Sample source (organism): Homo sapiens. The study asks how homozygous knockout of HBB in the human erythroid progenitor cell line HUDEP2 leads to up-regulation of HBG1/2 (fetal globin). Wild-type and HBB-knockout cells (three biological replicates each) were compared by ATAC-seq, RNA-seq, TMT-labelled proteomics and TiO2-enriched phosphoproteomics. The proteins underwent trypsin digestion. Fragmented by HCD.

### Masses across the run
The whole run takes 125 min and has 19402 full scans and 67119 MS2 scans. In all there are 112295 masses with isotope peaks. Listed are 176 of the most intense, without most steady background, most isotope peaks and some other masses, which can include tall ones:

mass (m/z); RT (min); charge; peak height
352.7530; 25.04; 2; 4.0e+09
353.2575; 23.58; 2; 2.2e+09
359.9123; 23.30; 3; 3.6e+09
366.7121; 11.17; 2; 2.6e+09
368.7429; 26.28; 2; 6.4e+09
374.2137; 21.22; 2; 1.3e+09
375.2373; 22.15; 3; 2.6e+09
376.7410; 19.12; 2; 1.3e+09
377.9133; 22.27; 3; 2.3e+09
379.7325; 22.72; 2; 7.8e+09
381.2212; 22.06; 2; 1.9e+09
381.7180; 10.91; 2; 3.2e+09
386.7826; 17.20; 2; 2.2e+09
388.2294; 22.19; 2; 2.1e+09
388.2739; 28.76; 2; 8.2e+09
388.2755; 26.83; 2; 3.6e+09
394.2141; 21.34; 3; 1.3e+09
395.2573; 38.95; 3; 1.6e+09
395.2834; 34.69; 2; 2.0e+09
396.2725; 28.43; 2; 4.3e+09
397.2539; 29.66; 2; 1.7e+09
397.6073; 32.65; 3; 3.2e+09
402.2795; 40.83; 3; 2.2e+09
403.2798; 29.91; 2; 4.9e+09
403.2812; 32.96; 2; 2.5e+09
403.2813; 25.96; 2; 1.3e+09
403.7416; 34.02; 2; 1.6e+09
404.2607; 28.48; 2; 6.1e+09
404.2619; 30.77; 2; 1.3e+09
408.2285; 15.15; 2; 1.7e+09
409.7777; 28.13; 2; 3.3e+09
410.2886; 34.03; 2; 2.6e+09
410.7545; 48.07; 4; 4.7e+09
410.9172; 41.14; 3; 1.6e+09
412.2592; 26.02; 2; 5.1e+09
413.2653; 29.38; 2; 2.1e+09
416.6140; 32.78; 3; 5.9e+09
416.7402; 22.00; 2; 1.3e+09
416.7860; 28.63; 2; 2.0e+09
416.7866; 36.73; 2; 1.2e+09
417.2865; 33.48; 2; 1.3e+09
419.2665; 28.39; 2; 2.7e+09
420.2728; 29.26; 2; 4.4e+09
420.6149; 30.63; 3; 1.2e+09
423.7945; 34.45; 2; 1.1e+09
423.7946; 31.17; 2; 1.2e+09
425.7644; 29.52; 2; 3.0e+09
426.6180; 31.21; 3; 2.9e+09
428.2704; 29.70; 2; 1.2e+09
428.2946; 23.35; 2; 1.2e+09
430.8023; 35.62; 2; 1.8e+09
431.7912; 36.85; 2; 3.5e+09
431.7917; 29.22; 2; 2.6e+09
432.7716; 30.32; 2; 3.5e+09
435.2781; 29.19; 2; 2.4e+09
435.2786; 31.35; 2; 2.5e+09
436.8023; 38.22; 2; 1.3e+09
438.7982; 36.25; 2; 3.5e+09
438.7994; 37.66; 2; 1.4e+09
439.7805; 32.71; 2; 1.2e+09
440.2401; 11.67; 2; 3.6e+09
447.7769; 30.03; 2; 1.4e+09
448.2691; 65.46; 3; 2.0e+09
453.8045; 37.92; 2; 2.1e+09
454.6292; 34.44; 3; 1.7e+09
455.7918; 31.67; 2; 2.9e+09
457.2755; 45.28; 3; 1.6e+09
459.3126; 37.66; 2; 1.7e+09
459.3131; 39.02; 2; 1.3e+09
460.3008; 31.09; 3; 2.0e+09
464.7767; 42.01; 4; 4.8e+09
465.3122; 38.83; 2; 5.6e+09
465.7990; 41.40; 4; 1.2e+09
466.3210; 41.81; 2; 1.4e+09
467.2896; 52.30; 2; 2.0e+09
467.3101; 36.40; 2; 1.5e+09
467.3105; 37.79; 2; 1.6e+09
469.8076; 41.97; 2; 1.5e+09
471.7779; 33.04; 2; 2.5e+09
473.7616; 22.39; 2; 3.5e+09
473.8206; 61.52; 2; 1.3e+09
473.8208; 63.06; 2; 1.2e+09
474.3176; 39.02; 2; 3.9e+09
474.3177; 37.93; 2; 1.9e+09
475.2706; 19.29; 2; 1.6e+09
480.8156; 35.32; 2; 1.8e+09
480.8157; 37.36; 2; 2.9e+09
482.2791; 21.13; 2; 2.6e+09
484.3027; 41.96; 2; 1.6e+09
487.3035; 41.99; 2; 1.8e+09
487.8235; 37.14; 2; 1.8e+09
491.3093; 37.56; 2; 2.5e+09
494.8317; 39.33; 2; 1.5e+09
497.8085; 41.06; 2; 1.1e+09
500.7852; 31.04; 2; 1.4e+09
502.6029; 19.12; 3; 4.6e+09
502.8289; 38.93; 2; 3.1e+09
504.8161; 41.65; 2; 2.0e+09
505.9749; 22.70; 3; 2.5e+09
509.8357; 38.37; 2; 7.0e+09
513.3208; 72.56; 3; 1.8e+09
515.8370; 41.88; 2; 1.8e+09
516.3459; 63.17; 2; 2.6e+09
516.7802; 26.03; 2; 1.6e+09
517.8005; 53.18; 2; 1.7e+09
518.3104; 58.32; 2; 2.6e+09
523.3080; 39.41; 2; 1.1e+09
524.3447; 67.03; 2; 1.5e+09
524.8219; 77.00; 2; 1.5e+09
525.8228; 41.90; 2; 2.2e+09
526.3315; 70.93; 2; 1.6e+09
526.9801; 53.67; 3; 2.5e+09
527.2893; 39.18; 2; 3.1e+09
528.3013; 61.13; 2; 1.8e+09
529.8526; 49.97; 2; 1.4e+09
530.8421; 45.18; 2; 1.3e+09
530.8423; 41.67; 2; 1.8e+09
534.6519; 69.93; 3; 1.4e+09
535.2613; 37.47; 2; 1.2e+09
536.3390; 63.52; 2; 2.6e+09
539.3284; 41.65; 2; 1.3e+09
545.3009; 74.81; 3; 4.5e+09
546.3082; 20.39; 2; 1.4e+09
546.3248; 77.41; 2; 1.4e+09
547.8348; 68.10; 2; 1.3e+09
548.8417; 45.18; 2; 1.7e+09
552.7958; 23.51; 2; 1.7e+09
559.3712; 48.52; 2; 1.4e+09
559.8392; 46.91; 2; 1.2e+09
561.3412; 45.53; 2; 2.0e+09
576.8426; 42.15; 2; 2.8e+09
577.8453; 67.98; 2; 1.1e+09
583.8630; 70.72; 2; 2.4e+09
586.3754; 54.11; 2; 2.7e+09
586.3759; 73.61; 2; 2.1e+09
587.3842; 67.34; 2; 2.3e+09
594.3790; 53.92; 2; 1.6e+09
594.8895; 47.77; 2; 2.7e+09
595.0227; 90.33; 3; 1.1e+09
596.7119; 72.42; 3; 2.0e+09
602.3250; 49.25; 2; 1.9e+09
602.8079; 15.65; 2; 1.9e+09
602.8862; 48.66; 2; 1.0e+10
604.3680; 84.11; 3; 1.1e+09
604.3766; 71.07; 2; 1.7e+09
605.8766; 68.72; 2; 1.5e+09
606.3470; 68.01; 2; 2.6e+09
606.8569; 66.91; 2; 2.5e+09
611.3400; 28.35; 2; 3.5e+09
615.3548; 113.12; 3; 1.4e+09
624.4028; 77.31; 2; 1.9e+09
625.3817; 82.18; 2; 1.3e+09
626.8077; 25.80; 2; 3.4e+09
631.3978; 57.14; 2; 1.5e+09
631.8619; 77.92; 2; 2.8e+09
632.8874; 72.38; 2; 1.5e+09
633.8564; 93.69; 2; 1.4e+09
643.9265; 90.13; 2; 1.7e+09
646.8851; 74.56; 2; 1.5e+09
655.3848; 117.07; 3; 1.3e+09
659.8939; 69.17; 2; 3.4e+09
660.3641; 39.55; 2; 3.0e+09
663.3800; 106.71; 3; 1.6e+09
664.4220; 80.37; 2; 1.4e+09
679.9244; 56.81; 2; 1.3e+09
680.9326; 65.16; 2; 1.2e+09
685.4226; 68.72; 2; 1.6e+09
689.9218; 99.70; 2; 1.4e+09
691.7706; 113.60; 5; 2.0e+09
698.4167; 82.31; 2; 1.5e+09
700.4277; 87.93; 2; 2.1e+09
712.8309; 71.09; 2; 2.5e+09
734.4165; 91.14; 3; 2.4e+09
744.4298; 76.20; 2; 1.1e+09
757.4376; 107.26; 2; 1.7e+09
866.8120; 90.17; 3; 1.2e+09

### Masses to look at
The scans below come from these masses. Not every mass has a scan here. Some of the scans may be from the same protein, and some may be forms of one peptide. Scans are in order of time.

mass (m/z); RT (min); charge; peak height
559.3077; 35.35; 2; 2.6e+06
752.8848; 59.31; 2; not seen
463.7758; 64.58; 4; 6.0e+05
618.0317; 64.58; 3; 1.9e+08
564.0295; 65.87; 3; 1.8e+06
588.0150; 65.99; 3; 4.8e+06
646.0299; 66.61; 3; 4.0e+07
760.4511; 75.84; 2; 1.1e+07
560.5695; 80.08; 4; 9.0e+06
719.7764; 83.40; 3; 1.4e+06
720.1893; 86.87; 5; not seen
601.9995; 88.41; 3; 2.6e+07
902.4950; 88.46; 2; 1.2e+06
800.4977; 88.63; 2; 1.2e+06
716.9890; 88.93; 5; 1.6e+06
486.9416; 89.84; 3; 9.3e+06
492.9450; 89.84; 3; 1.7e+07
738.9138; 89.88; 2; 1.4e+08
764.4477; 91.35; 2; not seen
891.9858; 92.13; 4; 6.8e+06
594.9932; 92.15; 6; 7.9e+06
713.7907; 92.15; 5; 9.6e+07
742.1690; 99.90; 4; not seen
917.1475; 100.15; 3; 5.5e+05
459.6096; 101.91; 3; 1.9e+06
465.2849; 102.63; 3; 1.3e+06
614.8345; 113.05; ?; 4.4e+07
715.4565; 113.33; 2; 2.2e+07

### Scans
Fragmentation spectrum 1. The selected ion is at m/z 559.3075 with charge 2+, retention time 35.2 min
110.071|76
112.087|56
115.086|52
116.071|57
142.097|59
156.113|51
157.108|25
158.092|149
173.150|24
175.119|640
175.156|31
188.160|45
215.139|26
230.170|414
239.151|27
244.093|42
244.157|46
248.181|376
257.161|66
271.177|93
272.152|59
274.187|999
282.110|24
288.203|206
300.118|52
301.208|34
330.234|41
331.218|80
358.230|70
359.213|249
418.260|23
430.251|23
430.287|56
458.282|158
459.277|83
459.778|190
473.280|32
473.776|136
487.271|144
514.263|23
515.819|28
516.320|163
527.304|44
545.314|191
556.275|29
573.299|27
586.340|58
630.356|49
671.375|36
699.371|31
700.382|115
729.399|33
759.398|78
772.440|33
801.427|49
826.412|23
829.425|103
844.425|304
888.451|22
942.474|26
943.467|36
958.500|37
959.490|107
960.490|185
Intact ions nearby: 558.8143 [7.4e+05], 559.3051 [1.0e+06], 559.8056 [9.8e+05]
Matches:
  (tmt)-EVSPSDVR - 98%
Source protein: Protein ELYS (AHCTF1, Q8WYP5)
Fragment ions:
m/z 112.087: immonium R-NH3
m/z 157.108: y1-H2O
m/z 158.092: y1-NH3
m/z 175.119: y1
m/z 230.170: cleaved tag
m/z 257.161: y2-NH3
m/z 274.187: y2
m/z 282.110: PSD-H2O internal
m/z 300.118: PSD internal
m/z 331.218: a1
m/z 359.213: b1
m/z 430.287: a2
m/z 458.282: b2
m/z 527.304: b3-H2O
m/z 545.314: b3
m/z 556.275: y5-NH3
m/z 573.299: y5
m/z 729.399: b5
m/z 759.398: y7
m/z 826.412: b6-H2O
m/z 844.425: b6

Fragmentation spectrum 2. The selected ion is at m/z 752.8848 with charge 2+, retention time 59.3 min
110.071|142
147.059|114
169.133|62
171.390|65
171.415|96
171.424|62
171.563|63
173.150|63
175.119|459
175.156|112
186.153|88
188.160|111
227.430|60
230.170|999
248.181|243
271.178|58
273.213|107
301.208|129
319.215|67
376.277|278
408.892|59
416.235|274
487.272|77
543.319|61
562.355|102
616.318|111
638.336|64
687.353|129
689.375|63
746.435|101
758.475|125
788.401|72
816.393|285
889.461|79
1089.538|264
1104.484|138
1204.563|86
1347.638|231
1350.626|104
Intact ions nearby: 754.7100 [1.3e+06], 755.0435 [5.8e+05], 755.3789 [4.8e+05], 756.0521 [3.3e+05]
Matches:
  [+229.1629]-ADAEAEC[+71.0371]NILR - 90%
Source protein: SAGA-associated factor 29 (SGF29, Q96ES7)
Fragment ions:
m/z 175.119: y1
m/z 230.170: cleaved tag
m/z 271.178: y2-NH3
m/z 273.213: a1
m/z 301.208: b1
m/z 416.235: b2
m/z 487.272: b3
m/z 616.318: b4
m/z 687.353: b5
m/z 689.375: y5
m/z 788.401: a6
m/z 816.393: b6
m/z 889.461: y7
m/z 1089.538: y9
m/z 1104.484: b8
m/z 1204.563: y10

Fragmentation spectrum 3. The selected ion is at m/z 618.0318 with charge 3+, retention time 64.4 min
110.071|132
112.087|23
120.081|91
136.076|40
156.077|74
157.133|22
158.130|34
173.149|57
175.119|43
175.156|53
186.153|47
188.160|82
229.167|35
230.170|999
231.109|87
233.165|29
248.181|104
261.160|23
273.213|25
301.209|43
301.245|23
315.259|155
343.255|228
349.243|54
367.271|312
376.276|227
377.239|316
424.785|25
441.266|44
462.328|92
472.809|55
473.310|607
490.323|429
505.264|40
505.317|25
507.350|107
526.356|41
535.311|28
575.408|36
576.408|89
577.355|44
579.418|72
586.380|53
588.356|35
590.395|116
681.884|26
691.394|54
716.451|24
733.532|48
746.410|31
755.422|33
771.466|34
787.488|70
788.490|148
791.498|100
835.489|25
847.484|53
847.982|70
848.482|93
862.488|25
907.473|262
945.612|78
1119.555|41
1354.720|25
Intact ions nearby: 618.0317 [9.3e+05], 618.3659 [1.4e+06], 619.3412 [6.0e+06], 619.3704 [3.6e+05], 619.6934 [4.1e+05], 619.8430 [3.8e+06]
Matches:
  (tmt)-IFSNTDPDK(tmt)K(tmt) - 99%
Source protein: Endoribonuclease LACTB2 (LACTB2, Q53H82)
Fragment ions:
m/z 120.081: immonium F
m/z 230.170: cleaved tag
m/z 315.259: a1
m/z 343.255: b1
m/z 367.271: y2²⁺
m/z 376.276: y1
m/z 424.785: y3²⁺
m/z 462.328: a2
m/z 473.310: y4²⁺
m/z 490.323: b2
m/z 577.355: b3
m/z 681.884: y8²⁺
m/z 691.394: b4
m/z 733.532: y2
m/z 746.410: y9-H2O²⁺
m/z 755.422: y9²⁺
m/z 907.473: b6
m/z 945.612: y4
m/z 1119.555: b8

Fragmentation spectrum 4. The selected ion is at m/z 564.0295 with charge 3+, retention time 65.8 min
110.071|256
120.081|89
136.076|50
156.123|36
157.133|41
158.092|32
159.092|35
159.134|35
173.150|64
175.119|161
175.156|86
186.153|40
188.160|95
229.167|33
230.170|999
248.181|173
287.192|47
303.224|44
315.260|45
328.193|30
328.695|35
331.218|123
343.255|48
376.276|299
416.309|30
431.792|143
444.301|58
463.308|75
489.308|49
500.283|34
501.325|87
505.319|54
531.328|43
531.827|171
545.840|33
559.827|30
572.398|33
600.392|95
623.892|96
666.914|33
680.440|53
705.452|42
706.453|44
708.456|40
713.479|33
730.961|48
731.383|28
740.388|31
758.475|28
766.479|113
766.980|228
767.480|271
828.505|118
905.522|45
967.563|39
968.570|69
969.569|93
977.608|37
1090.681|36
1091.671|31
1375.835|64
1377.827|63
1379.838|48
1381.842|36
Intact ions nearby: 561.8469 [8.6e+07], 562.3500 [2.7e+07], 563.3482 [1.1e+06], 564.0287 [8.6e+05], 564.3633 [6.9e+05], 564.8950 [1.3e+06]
Matches:
  (tmt)-TIGVIDK(tmt)EK(tmt) - 99%
Source protein: Centrosomal protein of 135 kDa (CEP135, Q66GS9)
Fragment ions:
m/z 230.170: cleaved tag
m/z 303.224: a1
m/z 331.218: b1
m/z 376.276: y1
m/z 416.309: a2
m/z 431.792: y3²⁺
m/z 444.301: b2
m/z 489.308: y4²⁺
m/z 501.325: b3
m/z 505.319: y2
m/z 572.398: a4
m/z 600.392: b4
m/z 623.892: y7²⁺
m/z 680.440: y8²⁺
m/z 713.479: b5
m/z 828.505: b6
m/z 977.608: y4
m/z 1090.681: y5

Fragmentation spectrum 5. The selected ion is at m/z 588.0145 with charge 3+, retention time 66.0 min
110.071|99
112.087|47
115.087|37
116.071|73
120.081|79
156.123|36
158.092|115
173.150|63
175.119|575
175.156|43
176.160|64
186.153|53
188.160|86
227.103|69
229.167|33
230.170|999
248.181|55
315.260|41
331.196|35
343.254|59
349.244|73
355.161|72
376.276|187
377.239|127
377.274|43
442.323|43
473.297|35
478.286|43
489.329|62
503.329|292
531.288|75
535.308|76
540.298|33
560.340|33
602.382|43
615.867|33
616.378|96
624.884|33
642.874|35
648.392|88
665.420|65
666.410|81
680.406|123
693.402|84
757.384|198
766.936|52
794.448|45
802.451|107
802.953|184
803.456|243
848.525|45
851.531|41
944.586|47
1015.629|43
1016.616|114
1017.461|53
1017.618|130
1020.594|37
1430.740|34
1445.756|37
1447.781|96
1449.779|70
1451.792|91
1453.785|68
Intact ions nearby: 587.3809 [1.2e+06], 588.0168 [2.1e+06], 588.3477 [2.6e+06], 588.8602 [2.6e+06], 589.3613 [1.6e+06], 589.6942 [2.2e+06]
Matches:
  (tmt)-FTGLK(tmt)PEQVER - 99%
Source protein: Aspartate aminotransferase, mitochondrial (GOT2, P00505)
Fragment ions:
m/z 112.087: immonium R-NH3
m/z 120.081: immonium F
m/z 158.092: y1-NH3
m/z 175.119: y1
m/z 230.170: cleaved tag
m/z 349.244: a1
m/z 355.161: PEQ internal
m/z 377.239: b1
m/z 478.286: b2
m/z 503.329: b5²⁺
m/z 531.288: y4
m/z 535.308: b3
m/z 616.378: b7²⁺
m/z 642.874: y9²⁺
m/z 648.392: b4
m/z 680.406: b8²⁺
m/z 693.402: y10²⁺
m/z 757.384: y6

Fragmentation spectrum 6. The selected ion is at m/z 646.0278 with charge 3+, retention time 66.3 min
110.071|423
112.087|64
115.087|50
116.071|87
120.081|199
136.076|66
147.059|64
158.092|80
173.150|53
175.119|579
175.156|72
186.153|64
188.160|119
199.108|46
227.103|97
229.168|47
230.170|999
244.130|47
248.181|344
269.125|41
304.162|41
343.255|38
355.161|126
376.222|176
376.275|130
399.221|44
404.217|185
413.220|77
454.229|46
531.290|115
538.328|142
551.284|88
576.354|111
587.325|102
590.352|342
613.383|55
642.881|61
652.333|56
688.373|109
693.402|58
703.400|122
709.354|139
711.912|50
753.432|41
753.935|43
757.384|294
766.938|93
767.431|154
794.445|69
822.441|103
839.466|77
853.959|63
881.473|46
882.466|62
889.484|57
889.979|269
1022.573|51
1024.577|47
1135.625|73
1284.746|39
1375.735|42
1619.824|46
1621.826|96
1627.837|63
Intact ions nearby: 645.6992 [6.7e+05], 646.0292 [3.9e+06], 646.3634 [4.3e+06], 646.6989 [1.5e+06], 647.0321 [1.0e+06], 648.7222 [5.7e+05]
Relative to scan 5, this peptide measures about 174.04 Da heavier. Shared peaks include that scan's y1, y4, y6, y9²⁺ and y10²⁺. Shifted by that mass, divided by the ion's charge: scan 5's b1 to 551.284 (b2 here), b2 to 652.333 (b3 here), b3 to 709.354 (b4 here), b4 to 822.441 (b5 here), b5²⁺ to 590.352 (b6²⁺ here).
Matches:
  [+229.1629]-C[+71.0371]FTGLK[+229.1629]PEQVER - 90%
Source protein: Aspartate aminotransferase, mitochondrial (GOT2, P00505)
Fragment ions:
m/z 112.087: immonium R-NH3
m/z 120.081: immonium F
m/z 158.092: y1-NH3
m/z 175.119: y1
m/z 230.170: cleaved tag
m/z 304.162: y2
m/z 355.161: PEQ internal
m/z 376.222: a1
m/z 404.217: b1
m/z 454.229: PEQV internal
m/z 531.290: y4
m/z 551.284: b2
m/z 590.352: b6²⁺
m/z 642.881: y9²⁺
m/z 652.333: b3
m/z 693.402: y10²⁺
m/z 703.400: b8²⁺
m/z 709.354: b4
m/z 757.384: y6
m/z 766.938: y11²⁺
m/z 767.431: b9²⁺
m/z 794.445: a5
m/z 822.441: b5
m/z 1284.746: y9

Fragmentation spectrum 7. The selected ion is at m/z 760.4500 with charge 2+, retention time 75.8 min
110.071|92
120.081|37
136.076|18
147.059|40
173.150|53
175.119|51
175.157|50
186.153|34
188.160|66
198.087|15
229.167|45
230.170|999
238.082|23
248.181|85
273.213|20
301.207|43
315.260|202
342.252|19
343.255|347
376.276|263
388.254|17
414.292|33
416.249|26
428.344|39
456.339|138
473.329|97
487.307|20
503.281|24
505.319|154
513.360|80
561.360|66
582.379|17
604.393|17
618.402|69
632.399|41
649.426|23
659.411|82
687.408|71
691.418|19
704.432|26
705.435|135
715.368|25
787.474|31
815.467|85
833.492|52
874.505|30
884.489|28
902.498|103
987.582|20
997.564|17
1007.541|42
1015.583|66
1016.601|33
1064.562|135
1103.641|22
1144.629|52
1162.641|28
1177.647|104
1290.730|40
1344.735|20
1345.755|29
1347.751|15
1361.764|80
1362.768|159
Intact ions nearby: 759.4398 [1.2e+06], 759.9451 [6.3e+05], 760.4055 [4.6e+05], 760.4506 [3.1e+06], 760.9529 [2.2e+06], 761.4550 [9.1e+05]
Matches:
  [+229.1629]-LLGC[+71.0371]QSIEK[+229.1629] - 90%
Source protein: Protein ELYS (AHCTF1, Q8WYP5)
Fragment ions:
m/z 230.170: cleaved tag
m/z 315.260: a1
m/z 343.255: b1
m/z 376.276: y1
m/z 428.344: a2
m/z 456.339: b2
m/z 487.307: y2-H2O
m/z 505.319: y2
m/z 513.360: b3
m/z 618.402: y3
m/z 659.411: a4
m/z 687.408: b4
m/z 705.435: y4
m/z 787.474: a5
m/z 815.467: b5
m/z 833.492: y5
m/z 874.505: a6
m/z 884.489: b6-H2O
m/z 902.498: b6
m/z 987.582: a7
m/z 997.564: b7-H2O
m/z 1007.541: y6
m/z 1015.583: b7
m/z 1064.562: y7
m/z 1144.629: b8
m/z 1177.647: y8

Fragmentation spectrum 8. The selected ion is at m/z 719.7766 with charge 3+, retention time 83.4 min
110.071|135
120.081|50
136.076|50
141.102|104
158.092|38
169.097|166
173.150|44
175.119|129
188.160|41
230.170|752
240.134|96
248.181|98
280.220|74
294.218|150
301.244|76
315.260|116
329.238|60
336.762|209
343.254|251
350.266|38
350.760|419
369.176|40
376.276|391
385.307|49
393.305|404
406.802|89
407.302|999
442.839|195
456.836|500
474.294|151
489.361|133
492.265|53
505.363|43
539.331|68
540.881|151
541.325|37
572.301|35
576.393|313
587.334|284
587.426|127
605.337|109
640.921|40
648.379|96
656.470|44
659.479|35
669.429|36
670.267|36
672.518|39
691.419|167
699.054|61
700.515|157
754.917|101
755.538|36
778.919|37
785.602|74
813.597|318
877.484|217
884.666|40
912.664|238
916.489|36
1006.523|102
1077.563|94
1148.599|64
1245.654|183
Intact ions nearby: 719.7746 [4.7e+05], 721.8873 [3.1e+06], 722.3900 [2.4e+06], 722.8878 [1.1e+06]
Matches:
  (tmt)-K(tmt)LLVPAAEGEDSLK(tmt) - 99%
Source protein: KH domain-containing RNA-binding protein QKI (QKI, Q96PU8)
Fragment ions:
m/z 141.102: PA-CO internal
m/z 169.097: PA internal
m/z 230.170: cleaved tag
m/z 240.134: PAA internal
m/z 294.218: b1²⁺
m/z 350.760: b2²⁺
m/z 369.176: PAAE internal
m/z 376.276: y1
m/z 407.302: b3²⁺
m/z 456.836: b4²⁺
m/z 489.361: y2
m/z 505.363: b5²⁺
m/z 540.881: b6²⁺
m/z 576.393: y3
m/z 587.426: b1
m/z 640.921: b8²⁺
m/z 669.429: b9²⁺
m/z 672.518: a2
m/z 691.419: y4
m/z 700.515: b2
m/z 785.602: a3
m/z 813.597: b3
m/z 877.484: y6
m/z 884.666: a4
m/z 912.664: b4
m/z 1006.523: y7
m/z 1077.563: y8
m/z 1148.599: y9
m/z 1245.654: y10

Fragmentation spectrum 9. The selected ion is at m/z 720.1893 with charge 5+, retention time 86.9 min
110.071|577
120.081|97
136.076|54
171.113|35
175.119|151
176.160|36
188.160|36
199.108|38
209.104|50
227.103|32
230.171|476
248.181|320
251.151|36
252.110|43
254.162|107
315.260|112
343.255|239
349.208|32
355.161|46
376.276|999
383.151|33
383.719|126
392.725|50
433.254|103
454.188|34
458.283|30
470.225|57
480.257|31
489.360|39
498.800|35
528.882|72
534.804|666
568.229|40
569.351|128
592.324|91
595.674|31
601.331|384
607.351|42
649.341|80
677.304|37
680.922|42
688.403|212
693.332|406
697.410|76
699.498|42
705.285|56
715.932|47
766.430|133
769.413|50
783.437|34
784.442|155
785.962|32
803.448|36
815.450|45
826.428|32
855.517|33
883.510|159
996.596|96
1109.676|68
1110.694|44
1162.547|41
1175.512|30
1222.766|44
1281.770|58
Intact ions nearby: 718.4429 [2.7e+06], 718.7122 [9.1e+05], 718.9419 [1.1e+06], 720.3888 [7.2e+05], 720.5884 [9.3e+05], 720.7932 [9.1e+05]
Matches:
  [+229.1629]-IPEQSVLLLHAC[+71.0371]AHNPTGVDPRPEQW[+31.9898]K[+229.1629] - 35%
Source protein: Aspartate aminotransferase, mitochondrial (GOT2, P00505), if the peptide is right
Fragment ions:
m/z 110.071: immonium H
m/z 171.113: PT-CO internal
m/z 199.108: PT internal
m/z 209.104: HA internal
m/z 227.103: PE internal
m/z 230.171: cleaved tag
m/z 251.151: LH internal
m/z 252.110: HN internal
m/z 254.162: PR internal
m/z 315.260: a1
m/z 343.255: b1
m/z 355.161: PEQ internal
m/z 376.276: y1
m/z 383.151: HAC[+71.0371] internal
m/z 454.188: HAC[+71.0371]A internal
m/z 470.225: PTGVD internal
m/z 480.257: PRPE internal
m/z 569.351: b3
m/z 592.324: y7-H2O²⁺
m/z 601.331: y7²⁺
m/z 697.410: b4
m/z 715.932: b11²⁺
m/z 766.430: b5-H2O
m/z 784.442: b5
m/z 855.517: a6
m/z 883.510: b6
m/z 996.596: b7
m/z 1109.676: b8
m/z 1222.766: b9

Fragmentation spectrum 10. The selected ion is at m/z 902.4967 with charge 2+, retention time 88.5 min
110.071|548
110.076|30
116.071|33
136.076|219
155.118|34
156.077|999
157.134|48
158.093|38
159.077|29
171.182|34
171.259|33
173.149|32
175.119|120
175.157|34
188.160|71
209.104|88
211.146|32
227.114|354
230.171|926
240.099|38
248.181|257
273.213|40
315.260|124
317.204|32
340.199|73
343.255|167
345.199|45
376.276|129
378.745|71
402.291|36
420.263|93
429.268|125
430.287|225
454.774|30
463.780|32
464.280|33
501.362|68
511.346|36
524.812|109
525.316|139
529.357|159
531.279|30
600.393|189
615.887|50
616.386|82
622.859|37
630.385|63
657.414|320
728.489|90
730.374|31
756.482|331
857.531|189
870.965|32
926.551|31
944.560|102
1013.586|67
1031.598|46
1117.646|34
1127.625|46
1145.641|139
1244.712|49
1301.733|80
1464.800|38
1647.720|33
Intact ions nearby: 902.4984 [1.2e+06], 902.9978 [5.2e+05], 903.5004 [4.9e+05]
Matches:
  (tmt)-ISVAGVTSSNVGYLAH - 99%
Source protein: Aspartate aminotransferase, mitochondrial (GOT2, P00505)
Fragment ions:
m/z 110.071: immonium H
m/z 136.076: immonium Y
m/z 156.077: y1
m/z 209.104: y2-H2O
m/z 227.114: y2
m/z 230.171: cleaved tag
m/z 315.260: a1
m/z 340.199: y3
m/z 343.255: b1
m/z 402.291: a2
m/z 430.287: b2
m/z 501.362: a3
m/z 511.346: b3-H2O
m/z 529.357: b3
m/z 600.393: b4
m/z 657.414: b5
m/z 728.489: a6
m/z 756.482: b6
m/z 857.531: b7
m/z 926.551: b8-H2O
m/z 944.560: b8
m/z 1013.586: b9-H2O
m/z 1031.598: b9
m/z 1117.646: a10
m/z 1127.625: b10-H2O
m/z 1145.641: b10
m/z 1244.712: b11
m/z 1301.733: b12
m/z 1464.800: b13

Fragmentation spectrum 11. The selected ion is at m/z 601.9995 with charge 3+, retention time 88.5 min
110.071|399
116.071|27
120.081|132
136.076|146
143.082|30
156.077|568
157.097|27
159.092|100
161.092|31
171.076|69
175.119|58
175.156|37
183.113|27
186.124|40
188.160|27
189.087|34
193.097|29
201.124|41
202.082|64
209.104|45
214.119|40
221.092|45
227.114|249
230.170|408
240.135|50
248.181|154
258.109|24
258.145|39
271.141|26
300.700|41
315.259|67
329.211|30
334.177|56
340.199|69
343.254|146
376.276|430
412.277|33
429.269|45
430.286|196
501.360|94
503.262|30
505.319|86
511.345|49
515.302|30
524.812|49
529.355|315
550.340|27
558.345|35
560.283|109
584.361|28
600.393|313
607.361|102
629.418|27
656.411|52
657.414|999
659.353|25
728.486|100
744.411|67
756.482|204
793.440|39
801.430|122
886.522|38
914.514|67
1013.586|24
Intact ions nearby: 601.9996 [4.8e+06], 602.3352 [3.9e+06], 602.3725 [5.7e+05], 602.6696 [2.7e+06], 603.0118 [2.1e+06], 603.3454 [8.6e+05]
Same neutral mass as scan 10, in a different charge state and at about the same time. Recurring here: that scan's b2, b3, b4, b5, b6, y1, y2 and y3.
Matches:
  (tmt)-ISVAGVTSSNVGYLAH - 99%
Source protein: Aspartate aminotransferase, mitochondrial (GOT2, P00505)
Fragment ions:
m/z 110.071: immonium H
m/z 136.076: immonium Y
m/z 156.077: y1
m/z 157.097: GV internal
m/z 161.092: TS-CO internal
m/z 171.076: TS-H2O internal
m/z 183.113: VT-H2O internal
m/z 186.124: NV-CO internal
m/z 189.087: TS internal
m/z 193.097: GY-CO internal
m/z 201.124: VT internal
m/z 202.082: SN internal
m/z 209.104: y2-H2O
m/z 214.119: NV internal
m/z 221.092: GY internal
m/z 227.114: y2
m/z 230.170: cleaved tag
m/z 240.135: SVA-H2O internal
m/z 258.145: SVA internal
m/z 271.141: NVG internal
m/z 315.259: a1
m/z 334.177: GYL internal
m/z 340.199: y3
m/z 343.254: b1
m/z 412.277: b2-H2O
m/z 430.286: b2
m/z 501.360: a3
m/z 503.262: y4
m/z 511.345: b3-H2O
m/z 529.355: b3
m/z 560.283: y5
m/z 600.393: b4
m/z 629.418: a5
m/z 657.414: b5
m/z 659.353: y6
m/z 728.486: a6
m/z 756.482: b6
m/z 1013.586: b9-H2O

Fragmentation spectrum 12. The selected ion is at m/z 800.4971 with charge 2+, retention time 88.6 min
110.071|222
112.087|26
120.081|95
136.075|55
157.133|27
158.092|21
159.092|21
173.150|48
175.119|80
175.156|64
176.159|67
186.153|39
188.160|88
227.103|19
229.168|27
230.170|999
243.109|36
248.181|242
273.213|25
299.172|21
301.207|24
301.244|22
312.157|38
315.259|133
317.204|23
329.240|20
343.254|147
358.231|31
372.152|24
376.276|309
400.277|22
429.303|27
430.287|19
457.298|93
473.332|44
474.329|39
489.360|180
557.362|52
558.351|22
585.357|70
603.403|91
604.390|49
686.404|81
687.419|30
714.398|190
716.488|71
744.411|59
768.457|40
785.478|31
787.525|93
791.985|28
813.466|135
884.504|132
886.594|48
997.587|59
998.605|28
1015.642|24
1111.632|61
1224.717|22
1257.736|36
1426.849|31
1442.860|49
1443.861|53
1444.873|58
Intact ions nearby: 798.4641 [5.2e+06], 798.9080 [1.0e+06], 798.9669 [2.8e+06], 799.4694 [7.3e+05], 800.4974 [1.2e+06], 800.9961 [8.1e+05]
Matches:
  (tmt)-LNQEVALNLK(tmt) - 99%
Source protein: Protein ELYS (AHCTF1, Q8WYP5)
Fragment ions:
m/z 230.170: cleaved tag
m/z 243.109: NQ internal
m/z 299.172: ALN internal
m/z 315.259: a1
m/z 343.254: b1
m/z 372.152: NQE internal
m/z 376.276: y1
m/z 429.303: a2
m/z 457.298: b2
m/z 489.360: y2
m/z 557.362: a3
m/z 585.357: b3
m/z 603.403: y3
m/z 686.404: a4
m/z 714.398: b4
m/z 716.488: y4
m/z 785.478: a5
m/z 787.525: y5
m/z 791.985: prec-NH3²⁺
m/z 813.466: b5
m/z 884.504: b6
m/z 886.594: y6
m/z 997.587: b7
m/z 998.605: y7-NH3
m/z 1015.642: y7
m/z 1111.632: b8
m/z 1224.717: b9
m/z 1257.736: y9

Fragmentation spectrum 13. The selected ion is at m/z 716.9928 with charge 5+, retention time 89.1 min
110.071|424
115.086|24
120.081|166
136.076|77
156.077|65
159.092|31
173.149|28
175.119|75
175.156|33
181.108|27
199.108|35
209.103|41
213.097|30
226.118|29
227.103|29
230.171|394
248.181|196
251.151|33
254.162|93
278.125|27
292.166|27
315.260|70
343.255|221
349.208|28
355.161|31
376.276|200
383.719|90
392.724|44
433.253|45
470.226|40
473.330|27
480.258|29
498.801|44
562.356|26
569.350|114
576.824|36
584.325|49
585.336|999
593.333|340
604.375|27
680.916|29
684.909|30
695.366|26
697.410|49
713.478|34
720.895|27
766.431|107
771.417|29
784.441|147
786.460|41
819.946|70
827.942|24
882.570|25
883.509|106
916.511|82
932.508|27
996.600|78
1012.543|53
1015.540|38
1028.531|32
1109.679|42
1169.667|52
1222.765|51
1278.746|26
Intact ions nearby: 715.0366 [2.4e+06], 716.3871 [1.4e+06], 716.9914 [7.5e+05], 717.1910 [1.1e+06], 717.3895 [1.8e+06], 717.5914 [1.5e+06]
Matches: unknown

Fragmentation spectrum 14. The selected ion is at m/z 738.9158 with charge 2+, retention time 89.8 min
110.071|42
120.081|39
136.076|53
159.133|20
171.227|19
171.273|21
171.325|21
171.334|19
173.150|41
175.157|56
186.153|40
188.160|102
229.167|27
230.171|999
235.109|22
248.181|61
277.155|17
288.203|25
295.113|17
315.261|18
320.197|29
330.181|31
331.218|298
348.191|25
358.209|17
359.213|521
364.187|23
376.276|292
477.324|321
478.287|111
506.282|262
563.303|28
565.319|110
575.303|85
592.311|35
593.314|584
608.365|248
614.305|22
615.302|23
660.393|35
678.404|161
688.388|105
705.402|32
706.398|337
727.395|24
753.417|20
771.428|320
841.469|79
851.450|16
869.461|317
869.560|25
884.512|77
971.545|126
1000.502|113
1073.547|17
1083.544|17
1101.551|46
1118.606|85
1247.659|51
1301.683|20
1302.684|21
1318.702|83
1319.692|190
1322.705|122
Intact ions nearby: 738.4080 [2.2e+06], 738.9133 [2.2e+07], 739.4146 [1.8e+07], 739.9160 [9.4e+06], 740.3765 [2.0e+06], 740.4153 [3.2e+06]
Matches:
  (tmt)-EFSIYMTK(tmt) - 99%
Source protein: Aspartate aminotransferase, mitochondrial (GOT2, P00505)
Fragment ions:
m/z 120.081: immonium F
m/z 136.076: immonium Y
m/z 230.171: cleaved tag
m/z 235.109: FS internal
m/z 277.155: IY internal
m/z 295.113: YM internal
m/z 330.181: FSI-H2O internal
m/z 331.218: a1
m/z 348.191: FSI internal
m/z 359.213: b1
m/z 364.187: SIY internal
m/z 376.276: y1
m/z 477.324: y2
m/z 478.287: a2
m/z 506.282: b2
m/z 565.319: a3
m/z 575.303: b3-H2O
m/z 593.314: b3
m/z 608.365: y3
m/z 678.404: a4
m/z 688.388: b4-H2O
m/z 706.398: b4
m/z 753.417: y4-H2O
m/z 771.428: y4
m/z 841.469: a5
m/z 851.450: b5-H2O
m/z 869.461: b5
m/z 884.512: y5
m/z 971.545: y6
m/z 1000.502: b6
m/z 1083.544: b7-H2O
m/z 1101.551: b7
m/z 1118.606: y7

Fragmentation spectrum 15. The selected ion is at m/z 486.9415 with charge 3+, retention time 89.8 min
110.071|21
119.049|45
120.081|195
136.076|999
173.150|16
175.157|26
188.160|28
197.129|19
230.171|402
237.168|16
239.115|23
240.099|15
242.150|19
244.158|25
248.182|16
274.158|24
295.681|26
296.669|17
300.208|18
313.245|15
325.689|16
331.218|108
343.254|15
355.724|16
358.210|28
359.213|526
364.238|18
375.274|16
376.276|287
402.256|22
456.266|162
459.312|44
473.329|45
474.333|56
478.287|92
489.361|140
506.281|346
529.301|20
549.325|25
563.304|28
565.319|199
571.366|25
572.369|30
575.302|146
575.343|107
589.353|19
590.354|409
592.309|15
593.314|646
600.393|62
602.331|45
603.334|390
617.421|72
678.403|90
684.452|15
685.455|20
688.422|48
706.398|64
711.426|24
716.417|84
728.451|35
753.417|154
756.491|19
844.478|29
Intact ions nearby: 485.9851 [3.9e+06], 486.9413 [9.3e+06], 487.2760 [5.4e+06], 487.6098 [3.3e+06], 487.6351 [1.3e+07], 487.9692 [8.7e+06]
Against scan 14, the neutral mass is about 18.01 Da lighter. Shared peaks include that scan's b1, b2, b3, b4 and y1. Shifted by that mass: that scan's y2 to 459.312, y3 to 590.354, y4 to 753.417.
Matches:
  (tmt)-EFSIYMT(-h2o)K(tmt) - 90%
Source protein: Aspartate aminotransferase, mitochondrial (GOT2, P00505)
Fragment ions:
m/z 120.081: immonium F
m/z 136.076: immonium Y
m/z 230.171: cleaved tag
m/z 295.681: y3²⁺
m/z 331.218: a1
m/z 359.213: b1
m/z 376.276: y1
m/z 459.312: y2
m/z 478.287: a2
m/z 506.281: b2
m/z 565.319: a3
m/z 575.302: b3-H2O
m/z 590.354: y3
m/z 593.314: b3
m/z 678.403: a4
m/z 706.398: b4
m/z 753.417: y4

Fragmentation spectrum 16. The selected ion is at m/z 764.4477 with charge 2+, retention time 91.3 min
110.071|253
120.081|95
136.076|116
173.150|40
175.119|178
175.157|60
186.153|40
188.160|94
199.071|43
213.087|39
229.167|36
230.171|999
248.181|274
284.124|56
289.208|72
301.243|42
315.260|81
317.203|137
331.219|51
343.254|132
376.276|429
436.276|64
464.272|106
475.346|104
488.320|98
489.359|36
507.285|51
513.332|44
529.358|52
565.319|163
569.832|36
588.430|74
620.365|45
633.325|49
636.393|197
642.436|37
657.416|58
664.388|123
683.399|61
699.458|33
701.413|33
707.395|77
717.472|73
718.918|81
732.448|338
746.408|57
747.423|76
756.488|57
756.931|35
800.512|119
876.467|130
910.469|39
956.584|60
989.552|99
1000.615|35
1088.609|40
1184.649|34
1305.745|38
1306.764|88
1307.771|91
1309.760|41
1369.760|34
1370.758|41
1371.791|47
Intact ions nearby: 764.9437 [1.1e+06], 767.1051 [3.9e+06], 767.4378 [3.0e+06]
Matches:
  (tmt)-SFTVM(ox)ELVK(tmt) - 99%
Source protein: Endoribonuclease LACTB2 (LACTB2, Q53H82)
Fragment ions:
m/z 120.081: immonium F
m/z 230.171: cleaved tag
m/z 289.208: a1
m/z 317.203: b1
m/z 376.276: y1
m/z 436.276: a2
m/z 464.272: b2
m/z 475.346: y2
m/z 565.319: b3
m/z 588.430: y3
m/z 636.393: a4
m/z 664.388: b4
m/z 699.458: y4-H2O
m/z 717.472: y4
m/z 732.448: prec-CH4SO²⁺
m/z 747.423: b5-CH4SO
m/z 800.512: y5-CH4SO
m/z 876.467: b6-CH4SO
m/z 989.552: b7-CH4SO

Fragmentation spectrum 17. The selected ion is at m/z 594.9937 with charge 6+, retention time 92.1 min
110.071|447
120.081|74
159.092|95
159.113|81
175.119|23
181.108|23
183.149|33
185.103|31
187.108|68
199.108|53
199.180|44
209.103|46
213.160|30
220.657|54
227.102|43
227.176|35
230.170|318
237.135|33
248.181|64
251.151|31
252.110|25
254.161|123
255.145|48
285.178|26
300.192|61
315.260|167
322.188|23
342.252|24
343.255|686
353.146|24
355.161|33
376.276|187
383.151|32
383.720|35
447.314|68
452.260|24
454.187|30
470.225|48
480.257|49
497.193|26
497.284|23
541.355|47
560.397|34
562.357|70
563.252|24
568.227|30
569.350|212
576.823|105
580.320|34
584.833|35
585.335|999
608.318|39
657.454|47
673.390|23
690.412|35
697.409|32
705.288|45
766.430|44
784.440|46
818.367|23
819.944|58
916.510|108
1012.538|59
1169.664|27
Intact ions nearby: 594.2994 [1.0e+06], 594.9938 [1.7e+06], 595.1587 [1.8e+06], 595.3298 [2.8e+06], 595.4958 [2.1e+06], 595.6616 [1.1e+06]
Matches:
  [+229.1629]-IPEQSVLLLHAC[+71.0371]AHNPTGVDPRPEQWK[+229.1629] - 90%
Source protein: Aspartate aminotransferase, mitochondrial (GOT2, P00505)
Fragment ions:
m/z 110.071: immonium H
m/z 159.092: immonium W
m/z 159.113: SV-CO internal
m/z 181.108: HA-CO internal
m/z 187.108: SV internal
m/z 199.108: PT internal
m/z 199.180: LL-CO internal
m/z 209.103: HA internal
m/z 213.160: VL internal
m/z 227.102: PE internal
m/z 227.176: LL internal
m/z 230.170: cleaved tag
m/z 251.151: LH internal
m/z 252.110: HN internal
m/z 254.161: PR internal
m/z 300.192: SVL internal
m/z 315.260: a1
m/z 322.188: LHA internal
m/z 343.255: b1
m/z 355.161: PEQ internal
m/z 376.276: y1
m/z 383.151: HAC[+71.0371] internal
m/z 454.187: HAC[+71.0371]A internal
m/z 470.225: PTGVD internal
m/z 480.257: PRPE internal
m/z 497.193: C[+71.0371]AHN internal
m/z 541.355: a3
m/z 562.357: y2
m/z 569.350: b3
m/z 576.823: y7-NH3²⁺
m/z 585.335: y7²⁺
m/z 608.318: PRPEQ internal
m/z 673.390: y3-NH3
m/z 690.412: y3
m/z 697.409: b4
m/z 766.430: b5-H2O
m/z 784.440: b5
m/z 819.944: y12²⁺
m/z 916.510: y5
m/z 1169.664: y7

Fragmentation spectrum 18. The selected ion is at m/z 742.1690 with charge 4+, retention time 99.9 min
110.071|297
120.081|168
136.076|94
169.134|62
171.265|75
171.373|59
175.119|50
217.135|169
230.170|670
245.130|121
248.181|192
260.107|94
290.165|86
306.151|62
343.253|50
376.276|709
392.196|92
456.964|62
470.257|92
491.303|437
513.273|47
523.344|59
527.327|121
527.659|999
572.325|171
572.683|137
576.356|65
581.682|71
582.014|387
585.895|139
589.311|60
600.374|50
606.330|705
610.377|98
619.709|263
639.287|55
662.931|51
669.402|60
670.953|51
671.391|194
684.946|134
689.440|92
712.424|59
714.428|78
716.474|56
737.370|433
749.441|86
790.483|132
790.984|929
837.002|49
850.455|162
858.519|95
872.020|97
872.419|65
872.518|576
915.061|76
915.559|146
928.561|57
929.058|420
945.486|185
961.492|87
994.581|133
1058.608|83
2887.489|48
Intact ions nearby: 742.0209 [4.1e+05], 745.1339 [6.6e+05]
Matches:
  (tmt)-EK(tmt)PK(tmt)PTPDYLMQLMN(deam)DK(tmt) - 99%
Source protein: KH domain-containing RNA-binding protein QKI (QKI, Q96PU8)
Fragment ions:
m/z 136.076: immonium Y
m/z 230.170: cleaved tag
m/z 260.107: MQ internal
m/z 376.276: y1
m/z 456.964: b6³⁺
m/z 491.303: y2
m/z 527.659: b8³⁺
m/z 582.014: b9³⁺
m/z 585.895: b4²⁺
m/z 606.330: y3
m/z 619.709: b10³⁺
m/z 684.946: b6²⁺
m/z 716.474: b2
m/z 737.370: y4
m/z 790.984: b8²⁺
m/z 850.455: y5
m/z 872.518: b9²⁺
m/z 929.058: b10²⁺
m/z 961.492: y6-NH3
m/z 994.581: b11²⁺
m/z 1058.608: b12²⁺

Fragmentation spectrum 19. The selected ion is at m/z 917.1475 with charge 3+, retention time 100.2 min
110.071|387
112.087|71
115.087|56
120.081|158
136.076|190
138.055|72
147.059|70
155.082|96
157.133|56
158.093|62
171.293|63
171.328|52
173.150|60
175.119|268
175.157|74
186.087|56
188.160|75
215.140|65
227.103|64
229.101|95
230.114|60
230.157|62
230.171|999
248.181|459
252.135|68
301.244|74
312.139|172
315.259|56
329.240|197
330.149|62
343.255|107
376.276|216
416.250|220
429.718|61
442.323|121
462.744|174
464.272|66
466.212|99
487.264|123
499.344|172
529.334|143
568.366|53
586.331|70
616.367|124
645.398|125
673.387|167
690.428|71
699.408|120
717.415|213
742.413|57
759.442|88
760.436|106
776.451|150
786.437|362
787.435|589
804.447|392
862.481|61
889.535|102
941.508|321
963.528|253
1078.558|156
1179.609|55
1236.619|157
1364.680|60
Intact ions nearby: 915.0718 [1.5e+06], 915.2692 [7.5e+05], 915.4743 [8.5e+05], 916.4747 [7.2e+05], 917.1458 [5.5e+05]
Matches:
  [+229.1629]-VLGC[+71.0371]NPGPMTLQGTN[+0.9840]TYLVGTGPR via the M+2 peak - 90%
Source protein: Endoribonuclease LACTB2 (LACTB2, Q53H82)
Fragment ions:
m/z 112.087: immonium R-NH3
m/z 136.076: immonium Y
m/z 158.093: y1-NH3
m/z 175.119: y1
m/z 230.171: cleaved tag
m/z 252.135: PGP internal
m/z 301.244: a1
m/z 312.139: PMT-H2O internal
m/z 329.240: b1
m/z 330.149: PMT internal
m/z 442.323: b2
m/z 487.264: y5
m/z 499.344: b3
m/z 586.331: y6
m/z 645.398: a4
m/z 673.387: b4
m/z 759.442: a5
m/z 787.435: b5
m/z 862.481: y8
m/z 941.508: b7
m/z 963.528: y9
m/z 1078.558: y10
m/z 1179.609: y11
m/z 1236.619: y12
m/z 1364.680: y13

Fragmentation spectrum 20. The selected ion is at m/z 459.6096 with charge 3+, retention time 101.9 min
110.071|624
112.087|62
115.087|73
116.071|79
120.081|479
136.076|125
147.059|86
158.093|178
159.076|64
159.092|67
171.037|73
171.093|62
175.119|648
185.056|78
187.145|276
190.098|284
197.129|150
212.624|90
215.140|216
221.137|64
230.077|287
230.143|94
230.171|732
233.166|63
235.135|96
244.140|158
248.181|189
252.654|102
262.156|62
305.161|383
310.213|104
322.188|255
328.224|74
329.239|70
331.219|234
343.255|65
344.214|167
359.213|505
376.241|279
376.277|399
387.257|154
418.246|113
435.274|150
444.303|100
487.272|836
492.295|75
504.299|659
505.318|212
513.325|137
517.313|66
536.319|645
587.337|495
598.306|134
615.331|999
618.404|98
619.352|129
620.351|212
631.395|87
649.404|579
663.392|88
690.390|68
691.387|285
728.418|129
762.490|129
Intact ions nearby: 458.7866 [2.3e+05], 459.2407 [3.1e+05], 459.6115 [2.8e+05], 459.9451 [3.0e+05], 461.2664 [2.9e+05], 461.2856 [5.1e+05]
Matches:
  (tmt)-EQQILTLFR - 99%
Source protein: Endoribonuclease LACTB2 (LACTB2, Q53H82)
Fragment ions:
m/z 112.087: immonium R-NH3
m/z 120.081: immonium F
m/z 158.093: y1-NH3
m/z 175.119: y1
m/z 187.145: LT-CO internal
m/z 197.129: LT-H2O internal
m/z 215.140: LT internal
m/z 230.171: cleaved tag
m/z 305.161: y2-NH3
m/z 310.213: ILT-H2O internal
m/z 322.188: y2
m/z 328.224: ILT internal
m/z 331.219: a1
m/z 359.213: b1
m/z 418.246: y3-NH3
m/z 435.274: y3
m/z 487.272: b2
m/z 536.319: y4
m/z 587.337: a3
m/z 598.306: b3-NH3
m/z 615.331: b3
m/z 631.395: y5-H2O
m/z 649.404: y5
m/z 728.418: b4
m/z 762.490: y6

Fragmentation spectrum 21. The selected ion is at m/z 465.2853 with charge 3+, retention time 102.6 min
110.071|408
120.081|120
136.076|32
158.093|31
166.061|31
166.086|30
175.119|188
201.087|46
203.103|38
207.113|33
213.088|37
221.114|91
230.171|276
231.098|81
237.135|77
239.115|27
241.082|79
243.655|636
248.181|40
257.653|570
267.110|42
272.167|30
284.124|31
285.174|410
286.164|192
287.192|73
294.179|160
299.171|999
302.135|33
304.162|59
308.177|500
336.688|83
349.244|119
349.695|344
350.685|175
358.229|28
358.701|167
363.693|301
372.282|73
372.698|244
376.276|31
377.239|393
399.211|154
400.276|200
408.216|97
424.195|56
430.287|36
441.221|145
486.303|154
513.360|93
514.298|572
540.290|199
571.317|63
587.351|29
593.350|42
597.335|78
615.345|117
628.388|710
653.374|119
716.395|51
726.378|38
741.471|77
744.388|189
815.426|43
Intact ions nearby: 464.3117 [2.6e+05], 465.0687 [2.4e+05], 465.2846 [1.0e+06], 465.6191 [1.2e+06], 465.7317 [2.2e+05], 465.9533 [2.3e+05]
Matches:
  (tmt)-GILDILVHER - 99%
Source protein: Protein ELYS (AHCTF1, Q8WYP5)
Fragment ions:
m/z 110.071: immonium H
m/z 158.093: y1-NH3
m/z 175.119: y1
m/z 221.114: y3²⁺
m/z 230.171: cleaved tag
m/z 287.192: b1
m/z 304.162: y2
m/z 372.282: a2
m/z 400.276: b2
m/z 424.195: y3-NH3
m/z 441.221: y3
m/z 513.360: b3
m/z 540.290: y4
m/z 628.388: b4
m/z 653.374: y5
m/z 741.471: b5

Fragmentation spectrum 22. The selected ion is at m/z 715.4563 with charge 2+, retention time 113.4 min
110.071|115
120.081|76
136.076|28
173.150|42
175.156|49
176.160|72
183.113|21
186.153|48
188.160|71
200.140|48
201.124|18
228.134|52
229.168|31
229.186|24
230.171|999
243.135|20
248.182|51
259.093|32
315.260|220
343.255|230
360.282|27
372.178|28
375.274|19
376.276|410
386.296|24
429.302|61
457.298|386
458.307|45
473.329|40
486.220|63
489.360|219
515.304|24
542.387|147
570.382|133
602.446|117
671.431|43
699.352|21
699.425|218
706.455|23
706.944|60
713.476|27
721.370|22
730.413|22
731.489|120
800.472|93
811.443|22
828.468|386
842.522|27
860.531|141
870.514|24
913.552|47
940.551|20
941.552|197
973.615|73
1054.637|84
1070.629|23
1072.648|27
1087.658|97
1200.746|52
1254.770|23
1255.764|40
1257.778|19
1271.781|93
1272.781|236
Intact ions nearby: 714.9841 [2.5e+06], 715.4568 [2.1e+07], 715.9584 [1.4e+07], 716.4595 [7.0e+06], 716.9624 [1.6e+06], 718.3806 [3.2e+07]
Matches:
  (tmt)-LNIEELLK(tmt) - 99%
Source protein: Protein ELYS (AHCTF1, Q8WYP5)
Fragment ions:
m/z 200.140: NI-CO internal
m/z 228.134: NI internal
m/z 230.171: cleaved tag
m/z 243.135: IE internal
m/z 259.093: EE internal
m/z 315.260: a1
m/z 343.255: b1
m/z 372.178: IEE internal
m/z 376.276: y1
m/z 429.302: a2
m/z 457.298: b2
m/z 486.220: NIEE internal
m/z 489.360: y2
m/z 542.387: a3
m/z 570.382: b3
m/z 602.446: y3
m/z 671.431: a4
m/z 699.425: b4
m/z 706.455: prec-H2O²⁺
m/z 706.944: prec-NH3²⁺
m/z 713.476: y4-H2O
m/z 731.489: y4
m/z 800.472: a5
m/z 811.443: b5-NH3
m/z 828.468: b5
m/z 842.522: y5-H2O
m/z 860.531: y5
m/z 913.552: a6
m/z 941.552: b6
m/z 973.615: y6
m/z 1054.637: b7
m/z 1070.629: y7-NH3
m/z 1087.658: y7

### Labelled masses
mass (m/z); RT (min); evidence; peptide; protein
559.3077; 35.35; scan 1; (tmt)-EVSPSDVR; AHCTF1
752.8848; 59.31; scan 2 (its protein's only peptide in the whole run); [+229.1629]-ADAEAEC[+71.0371]NILR; SGF29 (rests on one peptide)
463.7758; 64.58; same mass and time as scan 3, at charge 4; (tmt)-IFSNTDPDK(tmt)K(tmt); LACTB2
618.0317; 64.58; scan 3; (tmt)-IFSNTDPDK(tmt)K(tmt); LACTB2
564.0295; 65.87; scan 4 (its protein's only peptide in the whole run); (tmt)-TIGVIDK(tmt)EK(tmt); CEP135 (rests on one peptide)
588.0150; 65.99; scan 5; (tmt)-FTGLK(tmt)PEQVER; GOT2
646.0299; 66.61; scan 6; [+229.1629]-C[+71.0371]FTGLK[+229.1629]PEQVER; GOT2
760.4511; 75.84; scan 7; [+229.1629]-LLGC[+71.0371]QSIEK[+229.1629]; AHCTF1
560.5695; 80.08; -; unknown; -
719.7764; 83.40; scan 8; (tmt)-K(tmt)LLVPAAEGEDSLK(tmt); QKI
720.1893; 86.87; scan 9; [+229.1629]-IPEQSVLLLHAC[+71.0371]AHNPTGVDPRPEQW[+31.9898]K[+229.1629] (only a guess); GOT2, if the peptide is right
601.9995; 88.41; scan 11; (tmt)-ISVAGVTSSNVGYLAH; GOT2
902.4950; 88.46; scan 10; (tmt)-ISVAGVTSSNVGYLAH; GOT2
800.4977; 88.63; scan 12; (tmt)-LNQEVALNLK(tmt); AHCTF1
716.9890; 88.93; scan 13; unknown; -
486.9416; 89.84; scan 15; (tmt)-EFSIYMT(-h2o)K(tmt); GOT2
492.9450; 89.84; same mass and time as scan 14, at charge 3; (tmt)-EFSIYMTK(tmt); GOT2
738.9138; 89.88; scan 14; (tmt)-EFSIYMTK(tmt); GOT2
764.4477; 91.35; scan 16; (tmt)-SFTVM(ox)ELVK(tmt); LACTB2
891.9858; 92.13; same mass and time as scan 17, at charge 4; [+229.1629]-IPEQSVLLLHAC[+71.0371]AHNPTGVDPRPEQWK[+229.1629]; GOT2
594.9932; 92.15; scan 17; [+229.1629]-IPEQSVLLLHAC[+71.0371]AHNPTGVDPRPEQWK[+229.1629]; GOT2
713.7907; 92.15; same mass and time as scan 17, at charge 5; [+229.1629]-IPEQSVLLLHAC[+71.0371]AHNPTGVDPRPEQWK[+229.1629]; GOT2
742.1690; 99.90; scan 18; (tmt)-EK(tmt)PK(tmt)PTPDYLMQLMN(deam)DK(tmt); QKI
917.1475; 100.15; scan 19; [+229.1629]-VLGC[+71.0371]NPGPMTLQGTN[+0.9840]TYLVGTGPR via the M+2 peak; LACTB2
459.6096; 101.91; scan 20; (tmt)-EQQILTLFR; LACTB2
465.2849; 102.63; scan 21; (tmt)-GILDILVHER; AHCTF1
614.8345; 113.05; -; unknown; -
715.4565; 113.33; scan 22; (tmt)-LNIEELLK(tmt); AHCTF1

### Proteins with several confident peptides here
- Scans 1, 7, 12, 21 and 22: 5 peptides of Protein ELYS (AHCTF1, Q8WYP5). These scans cover residues 351-359, 444-453, 903-910, 1478-1487 and 1942-1949 of its 2266 residues.
- Scans 3, 16, 19 and 20: 4 peptides of Endoribonuclease LACTB2 (LACTB2, Q53H82). These scans cover residues 18-41, 221-229, 235-243 and 274-283 of its 288 residues.
- Scans 5, 6, 10, 11, 14, 15 and 17: 5 peptides of Aspartate aminotransferase, mitochondrial (GOT2, P00505). These scans cover residues 201-227, 382-393, 397-404 and 408-423 of its 430 residues. Scan 9 may belong here too.
- Scans 8 and 18: 2 peptides of KH domain-containing RNA-binding protein QKI (QKI, Q96PU8). These scans cover residues 9-25 and 177-190 of its 341 residues.